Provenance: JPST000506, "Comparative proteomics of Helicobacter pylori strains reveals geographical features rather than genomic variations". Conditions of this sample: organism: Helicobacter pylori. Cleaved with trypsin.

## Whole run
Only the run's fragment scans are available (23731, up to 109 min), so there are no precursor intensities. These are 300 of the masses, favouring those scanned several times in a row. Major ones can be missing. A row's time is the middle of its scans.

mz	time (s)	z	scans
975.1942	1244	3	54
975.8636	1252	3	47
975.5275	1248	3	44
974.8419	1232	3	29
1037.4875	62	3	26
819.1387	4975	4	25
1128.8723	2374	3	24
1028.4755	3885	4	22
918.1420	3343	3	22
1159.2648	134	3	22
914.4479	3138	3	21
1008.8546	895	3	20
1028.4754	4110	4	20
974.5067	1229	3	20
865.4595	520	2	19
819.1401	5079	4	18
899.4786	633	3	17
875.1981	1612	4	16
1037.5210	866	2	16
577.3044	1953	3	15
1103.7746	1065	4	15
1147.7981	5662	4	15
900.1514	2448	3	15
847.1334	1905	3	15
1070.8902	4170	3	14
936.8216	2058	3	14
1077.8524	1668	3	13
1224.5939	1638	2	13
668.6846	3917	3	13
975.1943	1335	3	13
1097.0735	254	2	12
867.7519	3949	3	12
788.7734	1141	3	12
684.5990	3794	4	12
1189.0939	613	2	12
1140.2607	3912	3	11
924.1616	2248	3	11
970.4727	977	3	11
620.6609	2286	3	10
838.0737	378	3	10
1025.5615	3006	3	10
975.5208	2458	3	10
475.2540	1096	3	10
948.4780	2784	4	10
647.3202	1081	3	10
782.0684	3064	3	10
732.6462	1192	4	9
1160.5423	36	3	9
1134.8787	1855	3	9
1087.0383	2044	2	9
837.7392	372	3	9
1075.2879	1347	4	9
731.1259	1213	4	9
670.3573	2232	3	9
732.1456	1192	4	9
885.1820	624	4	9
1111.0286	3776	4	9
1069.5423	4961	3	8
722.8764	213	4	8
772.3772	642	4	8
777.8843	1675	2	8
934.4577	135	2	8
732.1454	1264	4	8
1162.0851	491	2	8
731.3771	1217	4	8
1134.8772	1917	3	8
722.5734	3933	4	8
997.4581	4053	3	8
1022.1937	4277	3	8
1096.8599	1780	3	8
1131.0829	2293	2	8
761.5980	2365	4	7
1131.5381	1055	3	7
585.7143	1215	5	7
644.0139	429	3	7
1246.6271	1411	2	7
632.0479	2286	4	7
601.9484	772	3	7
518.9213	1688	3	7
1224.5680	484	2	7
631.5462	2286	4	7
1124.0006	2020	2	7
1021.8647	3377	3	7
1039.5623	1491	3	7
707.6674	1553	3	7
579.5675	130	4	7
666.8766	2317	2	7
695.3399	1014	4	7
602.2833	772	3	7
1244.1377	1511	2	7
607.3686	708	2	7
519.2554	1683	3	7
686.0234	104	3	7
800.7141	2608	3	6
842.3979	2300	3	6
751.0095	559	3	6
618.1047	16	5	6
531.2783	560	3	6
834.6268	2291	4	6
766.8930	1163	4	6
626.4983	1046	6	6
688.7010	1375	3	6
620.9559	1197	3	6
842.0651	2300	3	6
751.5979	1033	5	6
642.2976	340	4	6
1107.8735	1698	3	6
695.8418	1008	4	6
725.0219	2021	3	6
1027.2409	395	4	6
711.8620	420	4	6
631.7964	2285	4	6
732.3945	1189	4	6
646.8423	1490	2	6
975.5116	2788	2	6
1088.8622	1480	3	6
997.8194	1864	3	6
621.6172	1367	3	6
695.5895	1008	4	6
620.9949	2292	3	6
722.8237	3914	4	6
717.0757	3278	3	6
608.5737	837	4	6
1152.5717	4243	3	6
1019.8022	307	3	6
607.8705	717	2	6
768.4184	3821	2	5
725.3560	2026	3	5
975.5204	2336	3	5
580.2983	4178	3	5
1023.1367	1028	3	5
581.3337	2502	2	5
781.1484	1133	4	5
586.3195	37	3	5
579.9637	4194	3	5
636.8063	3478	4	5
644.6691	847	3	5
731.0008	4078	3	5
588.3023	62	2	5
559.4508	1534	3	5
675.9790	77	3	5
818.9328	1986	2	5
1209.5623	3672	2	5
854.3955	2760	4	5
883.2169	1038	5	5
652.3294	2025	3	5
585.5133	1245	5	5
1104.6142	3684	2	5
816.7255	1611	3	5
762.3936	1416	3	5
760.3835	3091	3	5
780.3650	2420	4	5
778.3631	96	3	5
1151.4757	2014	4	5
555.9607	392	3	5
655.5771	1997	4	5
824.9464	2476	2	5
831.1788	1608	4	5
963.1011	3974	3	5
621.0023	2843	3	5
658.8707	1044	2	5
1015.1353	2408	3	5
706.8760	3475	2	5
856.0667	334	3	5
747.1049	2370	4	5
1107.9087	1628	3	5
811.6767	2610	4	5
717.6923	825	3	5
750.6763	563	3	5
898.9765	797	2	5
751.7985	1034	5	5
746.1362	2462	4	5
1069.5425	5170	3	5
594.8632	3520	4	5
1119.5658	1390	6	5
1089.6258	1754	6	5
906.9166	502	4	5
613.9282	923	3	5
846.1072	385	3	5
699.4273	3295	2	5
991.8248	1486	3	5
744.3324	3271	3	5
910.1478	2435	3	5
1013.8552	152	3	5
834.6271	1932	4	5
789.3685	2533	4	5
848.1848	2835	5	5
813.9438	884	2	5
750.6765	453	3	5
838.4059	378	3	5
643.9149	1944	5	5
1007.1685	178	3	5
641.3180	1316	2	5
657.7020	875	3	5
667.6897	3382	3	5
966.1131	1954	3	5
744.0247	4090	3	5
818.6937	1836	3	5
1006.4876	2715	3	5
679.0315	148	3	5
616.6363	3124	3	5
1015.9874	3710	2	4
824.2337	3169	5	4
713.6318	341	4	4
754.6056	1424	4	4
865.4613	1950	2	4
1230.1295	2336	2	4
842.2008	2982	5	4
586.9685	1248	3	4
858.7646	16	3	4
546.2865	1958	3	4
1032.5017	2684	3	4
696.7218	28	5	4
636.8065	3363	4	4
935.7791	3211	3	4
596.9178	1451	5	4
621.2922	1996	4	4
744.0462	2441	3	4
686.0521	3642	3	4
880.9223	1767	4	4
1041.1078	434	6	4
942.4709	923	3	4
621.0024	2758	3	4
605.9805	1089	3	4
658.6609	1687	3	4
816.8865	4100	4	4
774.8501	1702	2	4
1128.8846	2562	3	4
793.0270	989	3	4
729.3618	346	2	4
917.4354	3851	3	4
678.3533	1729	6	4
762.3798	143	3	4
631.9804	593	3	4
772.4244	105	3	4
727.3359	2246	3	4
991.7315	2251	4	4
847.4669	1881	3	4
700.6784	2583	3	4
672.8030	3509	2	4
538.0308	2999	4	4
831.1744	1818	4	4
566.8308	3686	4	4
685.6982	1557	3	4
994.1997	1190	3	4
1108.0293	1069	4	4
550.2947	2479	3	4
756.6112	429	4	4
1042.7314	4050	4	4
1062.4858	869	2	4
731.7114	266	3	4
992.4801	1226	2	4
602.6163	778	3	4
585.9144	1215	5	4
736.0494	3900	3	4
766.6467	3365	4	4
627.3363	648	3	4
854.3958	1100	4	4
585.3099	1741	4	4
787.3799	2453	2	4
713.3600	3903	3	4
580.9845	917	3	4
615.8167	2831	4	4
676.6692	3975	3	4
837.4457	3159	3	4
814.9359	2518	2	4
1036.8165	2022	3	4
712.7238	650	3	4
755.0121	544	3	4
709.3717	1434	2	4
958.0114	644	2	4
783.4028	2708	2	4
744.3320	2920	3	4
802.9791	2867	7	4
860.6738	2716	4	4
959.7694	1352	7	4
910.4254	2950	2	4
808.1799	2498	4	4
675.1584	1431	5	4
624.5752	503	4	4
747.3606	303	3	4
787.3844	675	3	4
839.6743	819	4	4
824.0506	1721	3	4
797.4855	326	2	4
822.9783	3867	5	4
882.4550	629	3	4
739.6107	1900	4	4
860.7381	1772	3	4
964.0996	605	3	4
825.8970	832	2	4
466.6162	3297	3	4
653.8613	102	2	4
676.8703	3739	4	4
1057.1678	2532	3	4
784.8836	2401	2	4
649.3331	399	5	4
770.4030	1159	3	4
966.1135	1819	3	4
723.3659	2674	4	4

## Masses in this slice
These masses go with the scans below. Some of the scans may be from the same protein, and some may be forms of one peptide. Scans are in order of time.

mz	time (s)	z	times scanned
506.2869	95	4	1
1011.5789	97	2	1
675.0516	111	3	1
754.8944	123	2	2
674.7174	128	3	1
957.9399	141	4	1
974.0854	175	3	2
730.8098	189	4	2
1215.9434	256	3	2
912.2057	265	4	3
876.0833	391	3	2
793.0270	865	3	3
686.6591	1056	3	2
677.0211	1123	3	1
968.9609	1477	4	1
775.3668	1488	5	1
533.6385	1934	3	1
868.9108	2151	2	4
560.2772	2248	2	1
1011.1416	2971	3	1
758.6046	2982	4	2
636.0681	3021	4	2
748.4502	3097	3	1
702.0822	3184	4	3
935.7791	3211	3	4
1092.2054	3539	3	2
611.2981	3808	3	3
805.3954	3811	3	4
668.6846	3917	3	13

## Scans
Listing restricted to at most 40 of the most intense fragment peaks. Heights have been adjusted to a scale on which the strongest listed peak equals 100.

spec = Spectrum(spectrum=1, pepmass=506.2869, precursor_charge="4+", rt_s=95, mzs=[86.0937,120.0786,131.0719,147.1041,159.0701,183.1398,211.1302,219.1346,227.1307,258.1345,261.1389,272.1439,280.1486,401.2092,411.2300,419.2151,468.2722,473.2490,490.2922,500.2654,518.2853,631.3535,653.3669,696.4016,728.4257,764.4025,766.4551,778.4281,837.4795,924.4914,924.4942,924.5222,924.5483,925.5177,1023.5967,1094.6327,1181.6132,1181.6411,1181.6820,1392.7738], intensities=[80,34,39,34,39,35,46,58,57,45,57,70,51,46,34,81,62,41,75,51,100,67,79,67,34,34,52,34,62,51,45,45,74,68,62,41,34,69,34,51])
Peptide matches:
  SALFVLPLSAVSALNAHALK	fairly confident, 90%
Protein: a variant or close relative of GTPase Obg (obg, A0ABD4B827)
Peaks accounted for: 86.09 imm(L/I); 120.08 imm(F); 653.37 y_6; 696.40 y_14²⁺; 728.43 b_7; 766.46 y_7; 837.48 y_8; 924.52 y_9; 1023.60 y_10; 1094.63 y_11; 1181.68 y_12

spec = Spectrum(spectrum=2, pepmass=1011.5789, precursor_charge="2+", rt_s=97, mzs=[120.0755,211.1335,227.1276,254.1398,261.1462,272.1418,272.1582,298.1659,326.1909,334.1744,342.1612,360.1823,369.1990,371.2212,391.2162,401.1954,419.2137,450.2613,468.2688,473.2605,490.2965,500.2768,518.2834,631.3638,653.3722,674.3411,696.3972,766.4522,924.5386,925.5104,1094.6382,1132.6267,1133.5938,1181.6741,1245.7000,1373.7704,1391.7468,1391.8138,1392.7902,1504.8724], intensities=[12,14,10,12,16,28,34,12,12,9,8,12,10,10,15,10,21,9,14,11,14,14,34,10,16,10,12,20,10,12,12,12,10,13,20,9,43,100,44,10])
Same neutral mass as scan 1, at another charge and at about the same time. Shared peaks include that scan's y_6, y_7, y_9, y_11, y_12 and y_14²⁺.
Peptide matches:
  SALFVLPLSAVSALNAHALK	fairly confident, 90%
Protein: a variant or close relative of GTPase Obg (obg, A0ABD4B827)
Peaks accounted for: 272.16 b_3; 500.28 b_5-H2O; 653.37 y_6; 696.40 y_14²⁺; 766.45 y_7; 924.54 y_9; 1094.64 y_11; 1181.67 y_12; 1373.77 y_14-H2O; 1391.81 y_14; 1504.87 y_15

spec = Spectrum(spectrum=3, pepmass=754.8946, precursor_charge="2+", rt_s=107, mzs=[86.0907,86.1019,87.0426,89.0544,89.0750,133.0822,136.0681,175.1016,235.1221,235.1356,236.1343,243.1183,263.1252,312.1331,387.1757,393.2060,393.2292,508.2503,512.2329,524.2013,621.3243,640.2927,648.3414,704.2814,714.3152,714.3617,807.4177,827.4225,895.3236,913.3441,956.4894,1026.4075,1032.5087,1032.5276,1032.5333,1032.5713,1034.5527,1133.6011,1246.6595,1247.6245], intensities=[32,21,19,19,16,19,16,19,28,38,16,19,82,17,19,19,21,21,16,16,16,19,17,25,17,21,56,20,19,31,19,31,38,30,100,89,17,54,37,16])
Peptide matches:
  YVLTPQSVIDAFR	confident, 99%
Protein: Outer membrane protein C (B0X56_06830, A0ABD6QVX0)
Peaks accounted for: 393.23 y_3; 508.25 y_4; 621.32 y_5; 807.42 y_7; 1032.53 y_9; 1133.60 y_10; 1246.66 y_11

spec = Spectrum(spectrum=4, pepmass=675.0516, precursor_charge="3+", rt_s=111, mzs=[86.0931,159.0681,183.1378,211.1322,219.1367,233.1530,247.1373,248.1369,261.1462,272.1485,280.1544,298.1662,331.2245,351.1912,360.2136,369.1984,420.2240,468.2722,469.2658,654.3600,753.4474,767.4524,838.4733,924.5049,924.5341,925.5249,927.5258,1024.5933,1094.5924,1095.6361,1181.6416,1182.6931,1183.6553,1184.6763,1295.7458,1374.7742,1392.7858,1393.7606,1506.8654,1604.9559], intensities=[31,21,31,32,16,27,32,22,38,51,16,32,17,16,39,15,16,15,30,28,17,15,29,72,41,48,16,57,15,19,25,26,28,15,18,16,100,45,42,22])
Against scan 2, the neutral mass is about 0.99 Da heavier. Moved by the same mass: that scan's y_6 to 654.36, y_7 to 767.45, y_9 to 925.52, y_11 to 1095.64, y_14 to 1392.79.
Peptide matches:
  SALFVLPLSAVSALN[Deamidated]AHALK	fairly confident, 90%
Protein: a variant or close relative of GTPase Obg (obg, A0ABD4B827)
Peaks accounted for: 654.36 y_6; 753.45 y_15²⁺; 767.45 y_7; 838.47 y_8; 924.53 y_18-NH3²⁺; 925.52 y_9; 1024.59 y_10; 1095.64 y_11; 1295.75 y_13; 1374.77 y_14-H2O; 1392.79 y_14; 1604.96 y_16

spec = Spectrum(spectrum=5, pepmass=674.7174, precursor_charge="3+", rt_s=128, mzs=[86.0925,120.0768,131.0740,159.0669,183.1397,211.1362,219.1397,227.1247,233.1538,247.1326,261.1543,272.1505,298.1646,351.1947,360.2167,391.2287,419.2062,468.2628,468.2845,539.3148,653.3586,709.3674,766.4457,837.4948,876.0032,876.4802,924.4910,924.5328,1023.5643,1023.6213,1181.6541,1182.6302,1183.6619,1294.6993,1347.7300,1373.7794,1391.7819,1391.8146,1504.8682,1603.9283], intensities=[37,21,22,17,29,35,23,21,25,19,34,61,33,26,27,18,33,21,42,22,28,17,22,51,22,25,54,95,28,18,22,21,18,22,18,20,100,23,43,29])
Same neutral mass as scan 1, at another charge. The peaks in common include that scan's y_6, y_7, y_8 and y_9.
Peptide matches:
  SALFVLPLSAVSALNAHALK	fairly confident, 90%
Protein: a variant or close relative of GTPase Obg (obg, A0ABD4B827)
Peaks accounted for: 86.09 imm(L/I); 120.08 imm(F); 468.28 y_4; 539.31 y_11-NH3²⁺; 653.36 y_6; 766.45 y_7; 837.49 y_8; 876.00 y_17²⁺; 924.53 y_9; 1023.56 y_10; 1181.65 y_12; 1373.78 y_14-H2O; 1391.81 y_14; 1504.87 y_15; 1603.93 y_16

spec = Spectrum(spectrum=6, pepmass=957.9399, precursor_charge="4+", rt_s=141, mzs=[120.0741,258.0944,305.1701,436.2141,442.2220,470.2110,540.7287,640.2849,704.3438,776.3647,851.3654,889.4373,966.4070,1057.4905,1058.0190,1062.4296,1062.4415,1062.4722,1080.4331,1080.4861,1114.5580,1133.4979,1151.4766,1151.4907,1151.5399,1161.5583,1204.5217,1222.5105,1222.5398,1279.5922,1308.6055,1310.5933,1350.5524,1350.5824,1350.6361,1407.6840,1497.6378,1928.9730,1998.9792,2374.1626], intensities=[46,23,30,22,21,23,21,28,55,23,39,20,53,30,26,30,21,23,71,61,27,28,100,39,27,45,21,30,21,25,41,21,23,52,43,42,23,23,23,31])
Peptide matches:
  [Gln->pyro-Glu]-QASITMGPSGNSGAAAAFLDAALAQHVFNSANAGNDLSAK	tentative, 60%
Protein: a variant or close relative of Adhesin (alpB, A0PAR3), if the peptide is right
Peaks accounted for: 436.21 y_9-H2O²⁺; 704.34 y_7; 889.44 y_9; 1057.49 y_21²⁺; 1161.56 y_12; 1308.61 y_13; 1407.68 y_14; 1998.98 y_20; 2374.16 y_23

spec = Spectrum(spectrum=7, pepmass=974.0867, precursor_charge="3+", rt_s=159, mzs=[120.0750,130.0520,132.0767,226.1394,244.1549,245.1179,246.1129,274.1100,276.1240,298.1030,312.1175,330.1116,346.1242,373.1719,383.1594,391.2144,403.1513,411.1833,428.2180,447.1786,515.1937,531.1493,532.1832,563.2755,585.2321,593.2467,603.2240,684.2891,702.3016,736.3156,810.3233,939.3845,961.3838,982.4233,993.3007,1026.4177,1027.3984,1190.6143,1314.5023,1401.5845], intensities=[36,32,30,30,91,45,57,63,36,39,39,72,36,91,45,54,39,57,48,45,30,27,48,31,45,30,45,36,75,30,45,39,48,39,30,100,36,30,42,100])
Peptide matches:
  SWEEAVLNAPFQFSNSSSEC[Carbamidomethyl]GSDFPK	tentative, 60%
Protein: Outer membrane protein C (B0X56_06830, A0ABD6QVX0), if the peptide is right
Peaks accounted for: 245.12 y_4-NH3²⁺; 585.23 b_5-H2O; 684.29 b_6-H2O; 702.30 b_6; 939.38 y_8; 1026.42 y_9; 1314.50 y_12; 1401.58 y_13

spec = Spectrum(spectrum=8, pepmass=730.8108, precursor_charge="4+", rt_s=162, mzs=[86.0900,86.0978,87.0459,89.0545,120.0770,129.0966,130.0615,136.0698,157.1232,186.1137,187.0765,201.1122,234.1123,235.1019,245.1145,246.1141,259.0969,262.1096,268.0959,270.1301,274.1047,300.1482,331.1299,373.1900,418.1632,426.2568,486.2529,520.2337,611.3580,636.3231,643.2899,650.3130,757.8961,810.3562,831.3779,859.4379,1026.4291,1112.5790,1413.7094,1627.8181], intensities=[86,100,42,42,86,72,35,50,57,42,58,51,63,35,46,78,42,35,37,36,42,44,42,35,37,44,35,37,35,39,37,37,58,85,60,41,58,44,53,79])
Peptide matches:
  SWEEAVLNAPFQFSNSSSEC[Carbamidomethyl]GSDFPK	tentative, 60%
Protein: Outer membrane protein C (B0X56_06830, A0ABD6QVX0), if the peptide is right
Peaks accounted for: 86.10 imm(L/I); 650.31 y_6; 810.36 y_7; 1026.43 y_9

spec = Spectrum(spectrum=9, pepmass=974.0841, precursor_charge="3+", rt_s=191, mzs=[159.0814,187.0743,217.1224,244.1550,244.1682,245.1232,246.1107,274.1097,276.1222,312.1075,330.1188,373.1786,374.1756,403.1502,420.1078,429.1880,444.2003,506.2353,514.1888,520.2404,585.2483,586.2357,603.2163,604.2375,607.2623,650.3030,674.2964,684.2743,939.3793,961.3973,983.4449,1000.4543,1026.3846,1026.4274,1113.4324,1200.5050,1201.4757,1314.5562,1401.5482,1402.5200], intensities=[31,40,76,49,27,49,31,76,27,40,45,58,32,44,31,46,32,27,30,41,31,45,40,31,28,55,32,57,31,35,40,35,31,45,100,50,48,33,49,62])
Peptide matches:
  SWEEAVLNAPFQFSNSSSEC[Carbamidomethyl]GSDFPK	fairly confident, 90%
Protein: Outer membrane protein C (B0X56_06830, A0ABD6QVX0)
Peaks accounted for: 244.17 y_2; 245.12 y_4-NH3²⁺; 403.15 b_3; 514.19 b_4-H2O; 650.30 y_6; 939.38 y_8; 983.44 b_9-NH3; 1000.45 b_9; 1026.43 y_9; 1113.43 y_10; 1200.51 y_11; 1401.55 y_13

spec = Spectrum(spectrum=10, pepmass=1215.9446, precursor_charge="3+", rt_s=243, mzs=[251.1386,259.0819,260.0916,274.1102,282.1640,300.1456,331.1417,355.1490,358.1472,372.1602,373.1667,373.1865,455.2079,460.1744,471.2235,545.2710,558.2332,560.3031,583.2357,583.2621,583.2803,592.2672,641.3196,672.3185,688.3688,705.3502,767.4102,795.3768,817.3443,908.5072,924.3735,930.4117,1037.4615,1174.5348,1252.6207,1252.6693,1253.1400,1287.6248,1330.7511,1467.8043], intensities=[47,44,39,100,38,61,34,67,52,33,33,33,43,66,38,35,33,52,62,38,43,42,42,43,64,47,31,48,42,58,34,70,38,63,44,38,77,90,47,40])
Peptide matches:
  IC[Carbamidomethyl]VAEVEEIVPAGELDPDEIHLPGIYVQHIYK	tentative, 60%
Protein: Succinyl-CoA:3-ketoacid coenzyme A transferase subunit A (scoA, P56006), if the peptide is right
Peaks accounted for: 373.19 b_3; 560.30 y_4; 672.32 b_6; 688.37 y_5; 930.41 b_8; 1252.62 y_22²⁺; 1330.75 y_11; 1467.80 y_12

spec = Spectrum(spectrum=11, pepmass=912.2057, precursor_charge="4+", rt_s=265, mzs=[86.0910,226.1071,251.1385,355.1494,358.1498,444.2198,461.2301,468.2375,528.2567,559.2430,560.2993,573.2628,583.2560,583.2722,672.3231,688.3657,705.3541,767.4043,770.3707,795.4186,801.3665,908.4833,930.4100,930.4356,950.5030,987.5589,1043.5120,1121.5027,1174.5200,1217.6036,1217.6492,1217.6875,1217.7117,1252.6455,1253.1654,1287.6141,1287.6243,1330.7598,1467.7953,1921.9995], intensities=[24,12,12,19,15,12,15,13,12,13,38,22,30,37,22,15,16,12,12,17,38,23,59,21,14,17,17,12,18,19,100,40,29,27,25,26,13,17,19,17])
Peptide matches:
  IC[Carbamidomethyl]VAEVEEIVPAGELDPDEIHLPGIYVQHIYK	fairly confident, 90%
Protein: Succinyl-CoA:3-ketoacid coenzyme A transferase subunit A (scoA, P56006)
Peaks accounted for: 444.22 b_4; 468.24 internal PAGEL; 573.26 b_5; 672.32 b_6; 688.37 y_5; 705.35 internal PDEIHL; 801.37 b_7; 930.44 b_8; 950.50 y_7; 1043.51 b_9; 1217.65 y_10; 1252.65 y_22²⁺; 1330.76 y_11; 1467.80 y_12; 1922.00 y_16

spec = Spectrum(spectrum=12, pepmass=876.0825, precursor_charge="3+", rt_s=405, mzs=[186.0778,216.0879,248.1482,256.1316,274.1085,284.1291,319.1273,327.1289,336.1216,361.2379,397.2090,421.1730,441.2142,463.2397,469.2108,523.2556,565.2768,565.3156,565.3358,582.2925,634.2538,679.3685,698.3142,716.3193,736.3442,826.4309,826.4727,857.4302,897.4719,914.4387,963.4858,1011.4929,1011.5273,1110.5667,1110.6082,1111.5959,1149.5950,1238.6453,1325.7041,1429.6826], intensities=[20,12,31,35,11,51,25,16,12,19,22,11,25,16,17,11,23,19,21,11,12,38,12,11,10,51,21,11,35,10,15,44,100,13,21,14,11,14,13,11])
Peptide matches:
  ANPWLGNFAAGNSSQVNAFNGFITK picked at isotope +1	tentative, 40%
  ANPWLGN[Deamidated]FAAGNSSQVNAFNGFITK	doubtful, 25%
  ANPWLGNFAAGN[Deamidated]SSQVNAFNGFITK	doubtful, 20%
Protein: Adhesin (alpB, A0PAR3)
Peaks accounted for, taking the likeliest candidate: 361.24 y_3; 469.21 b_4; 565.28 b_5-NH3; 565.34 y_5; 582.29 b_5; 679.37 y_6; 736.34 b_7-NH3; 826.43 y_7; 897.47 y_8; 1011.53 y_9; 1110.61 y_10; 1238.65 y_11; 1325.70 y_12

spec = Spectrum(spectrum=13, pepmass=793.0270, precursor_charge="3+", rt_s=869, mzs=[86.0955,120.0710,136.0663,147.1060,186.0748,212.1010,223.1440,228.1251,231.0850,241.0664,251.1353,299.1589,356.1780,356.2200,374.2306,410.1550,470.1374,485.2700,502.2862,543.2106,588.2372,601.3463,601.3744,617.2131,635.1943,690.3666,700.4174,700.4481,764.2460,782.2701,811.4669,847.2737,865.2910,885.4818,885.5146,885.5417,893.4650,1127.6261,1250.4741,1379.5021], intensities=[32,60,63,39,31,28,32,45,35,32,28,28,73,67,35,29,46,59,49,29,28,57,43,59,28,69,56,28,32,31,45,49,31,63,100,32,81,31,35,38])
Peptide matches:
  EEDGGFM[Oxidation]TFGYELGQVVQQVK	fairly confident, 85%
Protein: Adhesin (alpB, A0PAR3)
Peaks accounted for: 86.10 imm(L/I); 485.27 y_4-NH3; 601.37 y_5; 617.21 b_6-H2O; 700.45 y_6; 764.25 b_7-H2O; 782.27 b_7; 811.47 y_7-NH3; 865.29 b_8-H2O; 885.51 y_8; 1127.63 y_10; 1250.47 b_11; 1379.50 b_12

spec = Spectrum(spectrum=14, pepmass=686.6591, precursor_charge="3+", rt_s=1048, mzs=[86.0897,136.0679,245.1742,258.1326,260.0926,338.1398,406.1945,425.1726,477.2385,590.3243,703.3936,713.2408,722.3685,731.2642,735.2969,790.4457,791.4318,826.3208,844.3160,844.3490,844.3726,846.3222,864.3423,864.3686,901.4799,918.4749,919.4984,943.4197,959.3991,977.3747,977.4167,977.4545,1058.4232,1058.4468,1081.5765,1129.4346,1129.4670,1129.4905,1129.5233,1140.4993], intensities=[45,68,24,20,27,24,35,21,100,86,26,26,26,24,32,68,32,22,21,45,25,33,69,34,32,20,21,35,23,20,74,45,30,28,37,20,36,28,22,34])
Peptide matches:
  EAHSFYELYQSLIAMQK	confident, 99%
Protein: Histidine kinase (HPATCC43504_00038, A0AAD1DB59)
Peaks accounted for: 338.14 b_3; 406.19 internal YEL; 425.17 b_4; 477.24 y_4; 590.32 y_5; 735.30 b_6; 790.45 y_7; 846.32 b_7-H2O; 864.34 b_7; 901.48 y_8-NH3; 959.40 b_8-H2O; 977.45 b_8; 1081.58 y_9; 1140.50 b_9

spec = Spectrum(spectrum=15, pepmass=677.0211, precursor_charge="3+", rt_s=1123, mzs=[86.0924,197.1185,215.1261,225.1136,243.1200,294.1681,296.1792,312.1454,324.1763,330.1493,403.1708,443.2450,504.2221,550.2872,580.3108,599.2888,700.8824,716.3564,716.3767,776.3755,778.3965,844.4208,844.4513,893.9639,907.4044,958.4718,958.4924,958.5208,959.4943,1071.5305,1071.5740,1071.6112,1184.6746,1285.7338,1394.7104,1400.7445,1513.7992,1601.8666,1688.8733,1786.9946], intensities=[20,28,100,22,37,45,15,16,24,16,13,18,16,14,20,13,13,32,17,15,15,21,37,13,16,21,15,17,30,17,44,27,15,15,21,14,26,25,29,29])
Peptide matches:
  EIVSSLDTILLEHGIDFK	fairly confident, 90%
Protein: Uroporphyrinogen-III synthase (C2842_06355, A0AAC8N1Z3)
Peaks accounted for: 700.88 y_12²⁺; 716.38 y_6; 844.45 y_15²⁺; 958.49 y_8; 958.52 b_9; 1071.57 y_9; 1071.61 b_10; 1184.67 b_11; 1285.73 y_11; 1400.74 y_12; 1513.80 y_13

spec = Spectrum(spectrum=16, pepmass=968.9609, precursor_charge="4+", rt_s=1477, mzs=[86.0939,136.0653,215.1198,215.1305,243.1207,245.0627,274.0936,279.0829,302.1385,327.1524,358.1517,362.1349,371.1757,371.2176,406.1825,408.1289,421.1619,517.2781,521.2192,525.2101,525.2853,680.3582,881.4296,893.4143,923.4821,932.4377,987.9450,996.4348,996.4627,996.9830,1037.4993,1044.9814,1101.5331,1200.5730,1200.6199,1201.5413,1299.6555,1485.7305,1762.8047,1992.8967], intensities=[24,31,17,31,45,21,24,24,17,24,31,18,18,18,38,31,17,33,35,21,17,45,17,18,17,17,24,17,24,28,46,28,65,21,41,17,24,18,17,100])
Peptide matches:
  IEYLNTLSHHYYNLDDPIVSDAVYDELYQELK	fairly confident, 90%
Protein: DNA ligase (C2R72_03615, A0A2T6VLJ0)
Peaks accounted for: 86.09 imm(L/I); 521.22 internal YDEL; 680.36 y_5; 881.43 b_14²⁺; 987.95 b_16-NH3²⁺; 996.46 b_16²⁺; 1037.50 y_8; 1044.98 b_17²⁺; 1101.53 b_18²⁺; 1200.57 y_9; 1299.66 y_10; 1485.73 y_12

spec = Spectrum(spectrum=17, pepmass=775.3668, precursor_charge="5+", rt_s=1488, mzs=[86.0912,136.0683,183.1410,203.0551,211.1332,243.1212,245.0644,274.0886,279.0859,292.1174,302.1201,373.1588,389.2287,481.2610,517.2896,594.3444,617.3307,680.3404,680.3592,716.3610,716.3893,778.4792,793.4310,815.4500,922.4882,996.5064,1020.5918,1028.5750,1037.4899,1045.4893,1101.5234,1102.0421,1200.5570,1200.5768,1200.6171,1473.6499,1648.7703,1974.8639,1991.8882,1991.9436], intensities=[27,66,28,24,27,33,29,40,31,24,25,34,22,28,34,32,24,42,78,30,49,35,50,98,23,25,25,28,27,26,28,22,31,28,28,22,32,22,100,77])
Same neutral mass as scan 16, at another charge and at about the same time. Recurring here: that scan's b_18²⁺, y_5 and y_9.
Peptide matches:
  IEYLNTLSHHYYNLDDPIVSDAVYDELYQELK	fairly confident, 90%
Protein: DNA ligase (C2R72_03615, A0A2T6VLJ0)
Peaks accounted for: 517.29 y_4; 680.36 y_5; 716.36 b_6-H2O; 793.43 y_6; 922.49 y_7; 1101.52 b_18²⁺; 1200.58 y_9; 1648.77 b_13; 1974.86 b_16-NH3; 1991.89 b_16

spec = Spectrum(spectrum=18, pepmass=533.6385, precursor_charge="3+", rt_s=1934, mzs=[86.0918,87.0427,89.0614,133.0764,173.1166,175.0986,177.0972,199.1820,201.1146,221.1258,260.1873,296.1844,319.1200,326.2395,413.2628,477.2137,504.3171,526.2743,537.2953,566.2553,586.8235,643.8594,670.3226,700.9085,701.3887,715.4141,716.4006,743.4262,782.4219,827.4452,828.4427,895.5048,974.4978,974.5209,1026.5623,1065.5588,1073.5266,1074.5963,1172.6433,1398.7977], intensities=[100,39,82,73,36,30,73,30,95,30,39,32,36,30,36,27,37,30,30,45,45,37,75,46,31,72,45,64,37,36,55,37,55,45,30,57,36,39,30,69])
Peptide matches:
  LSLIVVFH[Carbamidomethyl]EIMLK	tentative, 55%
  LSLIVVFHE[Carbamidomethyl]IMLK	doubtful, 15%
Protein: Uncharacterized protein (HPKE_11170, A0A7G1HNH2), if the peptide is right
Peaks accounted for, taking the likeliest candidate: 504.32 y_4; 537.30 y_8²⁺; 586.82 y_9²⁺; 743.43 y_12²⁺; 827.45 y_6; 974.52 y_7; 1172.64 y_9; 1398.80 y_11

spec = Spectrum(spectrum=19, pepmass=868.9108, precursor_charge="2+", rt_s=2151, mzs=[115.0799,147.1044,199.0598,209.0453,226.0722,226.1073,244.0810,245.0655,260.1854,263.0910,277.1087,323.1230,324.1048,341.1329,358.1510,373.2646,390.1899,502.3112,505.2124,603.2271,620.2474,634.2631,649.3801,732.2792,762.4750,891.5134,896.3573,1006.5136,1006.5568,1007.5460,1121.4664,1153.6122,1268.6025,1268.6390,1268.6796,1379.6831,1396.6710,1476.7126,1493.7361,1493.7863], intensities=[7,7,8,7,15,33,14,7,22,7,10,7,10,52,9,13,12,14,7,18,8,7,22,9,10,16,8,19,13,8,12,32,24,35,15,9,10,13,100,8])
Peptide matches:
  ENPQDFDELFEILK	confident, 99%
Protein: Uncharacterized protein (HK440_03965, A0AAE7ANV7)
Peaks accounted for: 649.38 y_5; 732.28 internal PQDFDE; 762.48 y_6; 891.51 y_7; 1006.56 y_8; 1153.61 y_9; 1268.64 y_10; 1379.68 y_11-NH3; 1476.71 y_12-NH3; 1493.74 y_12

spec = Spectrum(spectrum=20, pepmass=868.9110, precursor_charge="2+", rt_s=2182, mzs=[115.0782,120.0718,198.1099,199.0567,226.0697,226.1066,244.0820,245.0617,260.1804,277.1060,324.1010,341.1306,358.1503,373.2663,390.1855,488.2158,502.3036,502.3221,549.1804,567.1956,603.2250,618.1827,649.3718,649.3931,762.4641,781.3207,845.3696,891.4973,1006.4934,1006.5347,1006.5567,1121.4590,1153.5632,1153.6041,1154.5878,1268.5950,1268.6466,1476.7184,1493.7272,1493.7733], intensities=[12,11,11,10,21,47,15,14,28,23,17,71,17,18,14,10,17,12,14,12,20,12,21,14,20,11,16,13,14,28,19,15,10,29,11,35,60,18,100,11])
The same precursor as scan 19. Recurring here: that scan's y_5, y_6, y_8, y_9 and y_10.
Peptide matches:
  ENPQDFDELFEILK	confident, 99%
Protein: Uncharacterized protein (HK440_03965, A0AAE7ANV7)
Peaks accounted for: 488.22 internal PQDF; 502.32 y_4; 567.20 b_5-NH3; 649.39 y_5; 762.46 y_6; 1006.53 y_8; 1153.60 y_9; 1268.65 y_10; 1476.72 y_12-NH3; 1493.77 y_12

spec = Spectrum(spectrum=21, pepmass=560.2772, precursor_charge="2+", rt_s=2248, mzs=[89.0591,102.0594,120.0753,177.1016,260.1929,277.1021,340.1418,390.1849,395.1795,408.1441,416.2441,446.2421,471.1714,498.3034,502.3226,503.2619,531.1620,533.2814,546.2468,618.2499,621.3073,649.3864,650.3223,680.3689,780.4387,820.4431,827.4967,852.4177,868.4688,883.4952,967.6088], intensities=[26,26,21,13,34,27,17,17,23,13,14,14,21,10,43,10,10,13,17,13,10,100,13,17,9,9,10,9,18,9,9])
Peptide matches:
  [Gln->pyro-Glu]-QDLMFEILK	fairly confident, 95%
Protein: Transcription termination factor Rho (rho, P56466)
Peaks accounted for: 260.19 y_2; 340.14 b_3; 502.32 y_4; 618.25 b_5; 649.39 y_5; 780.44 y_6

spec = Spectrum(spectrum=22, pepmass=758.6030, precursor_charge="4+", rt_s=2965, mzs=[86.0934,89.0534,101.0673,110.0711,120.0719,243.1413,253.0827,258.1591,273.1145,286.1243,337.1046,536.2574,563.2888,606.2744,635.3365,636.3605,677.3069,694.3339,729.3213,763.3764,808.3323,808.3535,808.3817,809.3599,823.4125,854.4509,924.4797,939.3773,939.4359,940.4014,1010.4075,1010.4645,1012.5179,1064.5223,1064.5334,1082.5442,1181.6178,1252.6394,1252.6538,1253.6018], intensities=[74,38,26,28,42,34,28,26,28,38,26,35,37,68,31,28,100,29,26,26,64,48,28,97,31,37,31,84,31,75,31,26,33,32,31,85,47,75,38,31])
Peptide matches:
  GVELSSHLTSAVALIGDEQNAMMANWMR	fairly confident, 90%
Protein: Chaperone protein HtpG (htpG, P56116)
Peaks accounted for: 110.07 imm(H); 606.27 y_4; 677.31 y_5; 808.35 y_6; 924.48 b_9; 1064.53 b_11-H2O; 1082.54 b_11; 1181.62 b_12; 1252.65 b_13

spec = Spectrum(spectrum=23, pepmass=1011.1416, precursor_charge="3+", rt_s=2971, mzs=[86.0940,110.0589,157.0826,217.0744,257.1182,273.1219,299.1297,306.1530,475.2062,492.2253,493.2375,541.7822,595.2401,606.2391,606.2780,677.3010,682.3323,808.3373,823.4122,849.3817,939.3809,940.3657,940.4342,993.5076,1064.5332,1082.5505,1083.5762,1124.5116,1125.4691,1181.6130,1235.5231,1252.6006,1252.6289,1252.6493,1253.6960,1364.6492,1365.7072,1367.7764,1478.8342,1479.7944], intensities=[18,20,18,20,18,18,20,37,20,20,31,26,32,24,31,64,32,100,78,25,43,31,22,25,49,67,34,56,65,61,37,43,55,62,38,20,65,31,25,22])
Same neutral mass as scan 22, in a different charge state and at about the same time. Shared peaks include scan 22's b_11, b_12, b_13 and y_4.
Peptide matches:
  GVELSSHLTSAVALIGDEQNAMMANWMR	tentative, 60%
Protein: Chaperone protein HtpG (htpG, P56116), if the peptide is right
Peaks accounted for: 86.09 imm(L/I); 475.21 y_3-NH3; 541.78 b_11²⁺; 606.28 y_4; 993.51 b_10-H2O; 1064.53 b_11-H2O; 1082.55 b_11; 1181.61 b_12; 1235.52 y_10-NH3; 1252.65 b_13; 1364.65 y_25-H2O²⁺; 1478.83 b_15

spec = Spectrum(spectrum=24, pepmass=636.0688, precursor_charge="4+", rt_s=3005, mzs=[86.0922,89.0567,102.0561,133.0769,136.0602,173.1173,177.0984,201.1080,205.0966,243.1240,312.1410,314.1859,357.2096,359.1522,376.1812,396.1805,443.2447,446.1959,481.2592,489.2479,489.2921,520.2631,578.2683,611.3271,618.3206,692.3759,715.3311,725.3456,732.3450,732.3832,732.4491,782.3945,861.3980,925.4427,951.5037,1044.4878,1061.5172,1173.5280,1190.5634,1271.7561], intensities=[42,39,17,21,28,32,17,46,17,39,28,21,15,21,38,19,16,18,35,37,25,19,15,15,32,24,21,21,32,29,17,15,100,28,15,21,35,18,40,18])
Peptide matches:
  SLLESPPSNISLLESLENEISNR	tentative, 60%
Protein: Isoprenyl transferase (uppS, A0AAD1DAH4), if the peptide is right
Peaks accounted for: 102.06 imm(E); 443.24 b_4; 618.32 y_5; 715.33 y_6-NH3; 861.40 y_7; 1044.49 y_9-NH3; 1061.52 y_9; 1173.53 y_10-NH3; 1190.56 y_10

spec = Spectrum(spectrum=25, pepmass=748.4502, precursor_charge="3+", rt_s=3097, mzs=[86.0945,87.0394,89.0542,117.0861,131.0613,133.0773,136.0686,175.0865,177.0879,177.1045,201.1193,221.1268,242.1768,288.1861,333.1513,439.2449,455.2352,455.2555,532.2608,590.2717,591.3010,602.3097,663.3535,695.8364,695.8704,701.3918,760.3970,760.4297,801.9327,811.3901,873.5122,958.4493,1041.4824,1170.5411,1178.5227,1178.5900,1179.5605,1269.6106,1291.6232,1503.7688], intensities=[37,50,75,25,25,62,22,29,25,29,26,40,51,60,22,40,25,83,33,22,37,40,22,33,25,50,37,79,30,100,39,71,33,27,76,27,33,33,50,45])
Peptide matches: no peptide assigned

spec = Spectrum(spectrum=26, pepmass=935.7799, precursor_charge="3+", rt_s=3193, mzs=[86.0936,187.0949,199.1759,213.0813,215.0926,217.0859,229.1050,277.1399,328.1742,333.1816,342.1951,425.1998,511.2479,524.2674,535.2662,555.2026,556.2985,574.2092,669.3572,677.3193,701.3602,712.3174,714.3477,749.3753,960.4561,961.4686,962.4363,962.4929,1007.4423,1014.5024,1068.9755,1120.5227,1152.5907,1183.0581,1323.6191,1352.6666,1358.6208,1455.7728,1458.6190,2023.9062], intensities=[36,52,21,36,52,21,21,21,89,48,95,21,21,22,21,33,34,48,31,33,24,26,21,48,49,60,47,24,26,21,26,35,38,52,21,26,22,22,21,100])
Peptide matches:
  DVLIDILYAGIC[Carbamidomethyl]HSDIHSAYSEWK	fairly confident, 90%
Protein: NAD(P)-dependent alcohol dehydrogenase (EGM89_04735, A0AB74KLY0)
Peaks accounted for: 86.09 imm(L/I); 333.18 y_2; 342.20 internal LID; 712.32 y_5; 1007.44 y_8; 1068.98 y_18²⁺; 1120.52 y_9

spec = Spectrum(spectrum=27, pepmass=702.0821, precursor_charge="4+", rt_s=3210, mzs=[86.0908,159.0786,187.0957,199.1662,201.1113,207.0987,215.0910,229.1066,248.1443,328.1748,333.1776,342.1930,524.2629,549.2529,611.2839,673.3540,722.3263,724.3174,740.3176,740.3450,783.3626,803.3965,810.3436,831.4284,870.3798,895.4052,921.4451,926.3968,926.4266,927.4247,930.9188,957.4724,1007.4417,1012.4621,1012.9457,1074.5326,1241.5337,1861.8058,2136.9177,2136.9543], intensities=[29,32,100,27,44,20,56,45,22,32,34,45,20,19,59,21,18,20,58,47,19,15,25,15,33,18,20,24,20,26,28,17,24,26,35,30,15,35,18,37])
Peptide matches:
  DVLIDILYAGIC[Carbamidomethyl]HSDIHSAYSEWK	fairly confident, 90%
Protein: NAD(P)-dependent alcohol dehydrogenase (EGM89_04735, A0AB74KLY0)
Peaks accounted for: 549.25 y_4; 783.36 y_6; 810.34 y_13²⁺; 870.38 y_7; 895.41 y_15²⁺; 930.92 y_16²⁺; 1007.44 y_8; 1012.46 y_17²⁺; 2136.95 y_18

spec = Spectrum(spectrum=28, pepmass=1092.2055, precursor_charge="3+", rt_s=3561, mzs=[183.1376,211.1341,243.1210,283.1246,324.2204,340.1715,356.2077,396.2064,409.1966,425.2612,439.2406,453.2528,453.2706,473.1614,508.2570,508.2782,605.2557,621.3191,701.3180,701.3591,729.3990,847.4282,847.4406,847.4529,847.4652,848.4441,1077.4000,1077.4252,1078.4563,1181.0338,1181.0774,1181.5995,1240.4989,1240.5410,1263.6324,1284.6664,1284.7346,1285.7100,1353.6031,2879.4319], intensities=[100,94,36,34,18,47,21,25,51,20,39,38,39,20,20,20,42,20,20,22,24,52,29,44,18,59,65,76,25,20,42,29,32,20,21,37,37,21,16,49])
Peptide matches:
  ANLISSNIANANTTHTSEGGPYRRQEAVFR	doubtful, 30%
Protein: Flagellar basal-body rod protein FlgC (BB406_00695, A0AAE5P1X3), if the peptide is right
Peaks accounted for: 211.13 y_3²⁺; 453.25 y_7²⁺; 1263.63 b_24²⁺; 1284.67 b_13

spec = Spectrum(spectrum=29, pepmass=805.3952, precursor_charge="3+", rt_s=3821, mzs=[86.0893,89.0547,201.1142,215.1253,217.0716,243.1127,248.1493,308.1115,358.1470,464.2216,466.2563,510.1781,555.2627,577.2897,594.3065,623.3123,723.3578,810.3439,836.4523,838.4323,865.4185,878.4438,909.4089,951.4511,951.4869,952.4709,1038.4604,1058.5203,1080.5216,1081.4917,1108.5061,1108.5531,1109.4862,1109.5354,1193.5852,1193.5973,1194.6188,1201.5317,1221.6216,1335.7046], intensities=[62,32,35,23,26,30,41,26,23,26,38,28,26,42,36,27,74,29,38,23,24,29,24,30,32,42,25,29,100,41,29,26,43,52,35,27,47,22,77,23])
Peptide matches:
  LSVGIEHEQDLLEDLEQAFTK	fairly confident, 90%
Protein: Cystathionine gamma-synthase (HK440_01460, A0AAE7AQM3)
Peaks accounted for: 577.29 y_5-NH3; 723.36 y_6; 836.45 y_7; 951.49 y_8; 1080.52 y_9; 1108.51 b_10; 1193.60 y_10; 1221.62 b_11

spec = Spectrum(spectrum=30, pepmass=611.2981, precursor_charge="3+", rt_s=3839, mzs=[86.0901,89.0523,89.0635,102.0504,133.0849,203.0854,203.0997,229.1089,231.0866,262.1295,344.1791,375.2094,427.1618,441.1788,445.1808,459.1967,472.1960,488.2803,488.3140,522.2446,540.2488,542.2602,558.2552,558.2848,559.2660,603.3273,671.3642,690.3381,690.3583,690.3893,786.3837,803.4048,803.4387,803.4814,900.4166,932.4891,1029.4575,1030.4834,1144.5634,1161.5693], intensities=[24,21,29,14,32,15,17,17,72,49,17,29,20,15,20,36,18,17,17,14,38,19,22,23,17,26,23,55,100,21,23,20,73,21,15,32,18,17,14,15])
Peptide matches:
  TEIDVLDNELSDLLDK	confident, 99%
Protein: chorismate mutase (F7218_00940, A0A086RSR3)
Peaks accounted for: 203.10 a_2; 344.18 b_3; 459.20 b_4; 488.31 y_4; 558.28 b_5; 603.33 y_5; 671.36 b_6; 690.36 y_6; 786.38 b_7; 803.44 y_7; 900.42 b_8; 932.49 y_8; 1029.46 b_9; 1161.57 y_10

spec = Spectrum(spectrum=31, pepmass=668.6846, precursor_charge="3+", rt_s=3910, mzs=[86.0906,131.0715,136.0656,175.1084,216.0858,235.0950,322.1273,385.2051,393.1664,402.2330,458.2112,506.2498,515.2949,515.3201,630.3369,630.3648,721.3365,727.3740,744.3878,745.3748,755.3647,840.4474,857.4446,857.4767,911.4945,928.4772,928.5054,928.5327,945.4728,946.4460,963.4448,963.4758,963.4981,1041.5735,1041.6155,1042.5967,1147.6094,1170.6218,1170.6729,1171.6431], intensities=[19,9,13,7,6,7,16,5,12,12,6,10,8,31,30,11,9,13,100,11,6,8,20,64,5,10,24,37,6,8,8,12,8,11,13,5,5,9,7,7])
Peptide matches:
  LKM[Oxidation]LQNIPAYALSEPTAK	tentative, 60%
Protein: Uroporphyrinogen-III synthase (C2842_06355, A0AAC8N1Z3), if the peptide is right
Peaks accounted for: 630.34 b_11²⁺; 630.36 b_5; 727.37 b_6-NH3; 857.48 b_7; 1147.61 y_11; 1170.62 b_10-H2O

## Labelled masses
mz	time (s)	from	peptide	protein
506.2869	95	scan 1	SALFVLPLSAVSALNAHALK	a variant or close relative of obg
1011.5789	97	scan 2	SALFVLPLSAVSALNAHALK	a variant or close relative of obg
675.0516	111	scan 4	SALFVLPLSAVSALN[Deamidated]AHALK	a variant or close relative of obg
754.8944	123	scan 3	YVLTPQSVIDAFR	Outer membrane protein C (A0ABD6QVX0)
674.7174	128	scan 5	SALFVLPLSAVSALNAHALK	a variant or close relative of obg
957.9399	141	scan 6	[Gln->pyro-Glu]-QASITMGPSGNSGAAAAFLDAALAQHVFNSANAGNDLSAK (uncertain)	a variant or close relative of alpB, if the peptide is right
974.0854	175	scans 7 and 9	SWEEAVLNAPFQFSNSSSEC[Carbamidomethyl]GSDFPK	Outer membrane protein C (A0ABD6QVX0)
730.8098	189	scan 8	SWEEAVLNAPFQFSNSSSEC[Carbamidomethyl]GSDFPK (uncertain)	Outer membrane protein C (A0ABD6QVX0), if the peptide is right
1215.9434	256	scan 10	IC[Carbamidomethyl]VAEVEEIVPAGELDPDEIHLPGIYVQHIYK (uncertain)	scoA, if the peptide is right
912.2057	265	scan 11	IC[Carbamidomethyl]VAEVEEIVPAGELDPDEIHLPGIYVQHIYK	scoA
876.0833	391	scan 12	ANPWLGNFAAGNSSQVNAFNGFITK picked at isotope +1 (modification uncertain)	alpB
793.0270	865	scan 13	EEDGGFM[Oxidation]TFGYELGQVVQQVK	alpB
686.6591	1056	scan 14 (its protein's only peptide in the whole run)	EAHSFYELYQSLIAMQK	Histidine kinase (A0AAD1DB59) (rests on one peptide)
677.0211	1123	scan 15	EIVSSLDTILLEHGIDFK	Uroporphyrinogen-III synthase (A0AAC8N1Z3)
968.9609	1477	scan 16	IEYLNTLSHHYYNLDDPIVSDAVYDELYQELK	DNA ligase (A0A2T6VLJ0)
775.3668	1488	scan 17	IEYLNTLSHHYYNLDDPIVSDAVYDELYQELK	DNA ligase (A0A2T6VLJ0)
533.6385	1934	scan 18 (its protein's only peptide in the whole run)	LSLIVVFH[Carbamidomethyl]EIMLK (uncertain)	Uncharacterized protein (A0A7G1HNH2), if the peptide is right (rests on one peptide)
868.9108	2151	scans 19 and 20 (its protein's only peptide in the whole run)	ENPQDFDELFEILK	Uncharacterized protein (A0AAE7ANV7) (rests on one peptide)
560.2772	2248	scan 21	[Gln->pyro-Glu]-QDLMFEILK	rho
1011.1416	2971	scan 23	GVELSSHLTSAVALIGDEQNAMMANWMR (uncertain)	htpG, if the peptide is right
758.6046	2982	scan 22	GVELSSHLTSAVALIGDEQNAMMANWMR	htpG
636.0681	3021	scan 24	SLLESPPSNISLLESLENEISNR (uncertain)	uppS, if the peptide is right
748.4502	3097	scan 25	unlabelled	-
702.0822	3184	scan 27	DVLIDILYAGIC[Carbamidomethyl]HSDIHSAYSEWK	NAD(P)-dependent alcohol dehydrogenase (A0AB74KLY0)
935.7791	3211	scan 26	DVLIDILYAGIC[Carbamidomethyl]HSDIHSAYSEWK	NAD(P)-dependent alcohol dehydrogenase (A0AB74KLY0)
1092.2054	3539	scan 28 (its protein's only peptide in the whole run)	ANLISSNIANANTTHTSEGGPYRRQEAVFR (only a guess)	Flagellar basal-body rod protein FlgC (A0AAE5P1X3), if the peptide is right (rests on one peptide)
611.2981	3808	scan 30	TEIDVLDNELSDLLDK	chorismate mutase (A0A086RSR3)
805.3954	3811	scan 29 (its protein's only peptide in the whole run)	LSVGIEHEQDLLEDLEQAFTK	Cystathionine gamma-synthase (A0AAE7AQM3) (rests on one peptide)
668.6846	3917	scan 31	LKM[Oxidation]LQNIPAYALSEPTAK (uncertain)	Uroporphyrinogen-III synthase (A0AAC8N1Z3), if the peptide is right

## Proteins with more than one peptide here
- Scans 3 and 9: 2 peptides of Outer membrane protein C (B0X56_06830, A0ABD6QVX0). These scans cover residues 267-292 and 309-321 of its 703 residues. Scans 7 and 8 may belong here too.
- Scans 12 and 13: 2 peptides of Adhesin (alpB, A0PAR3). These scans cover residues 42-62 and 344-368 of its 528 residues. Scan 6 may belong here too.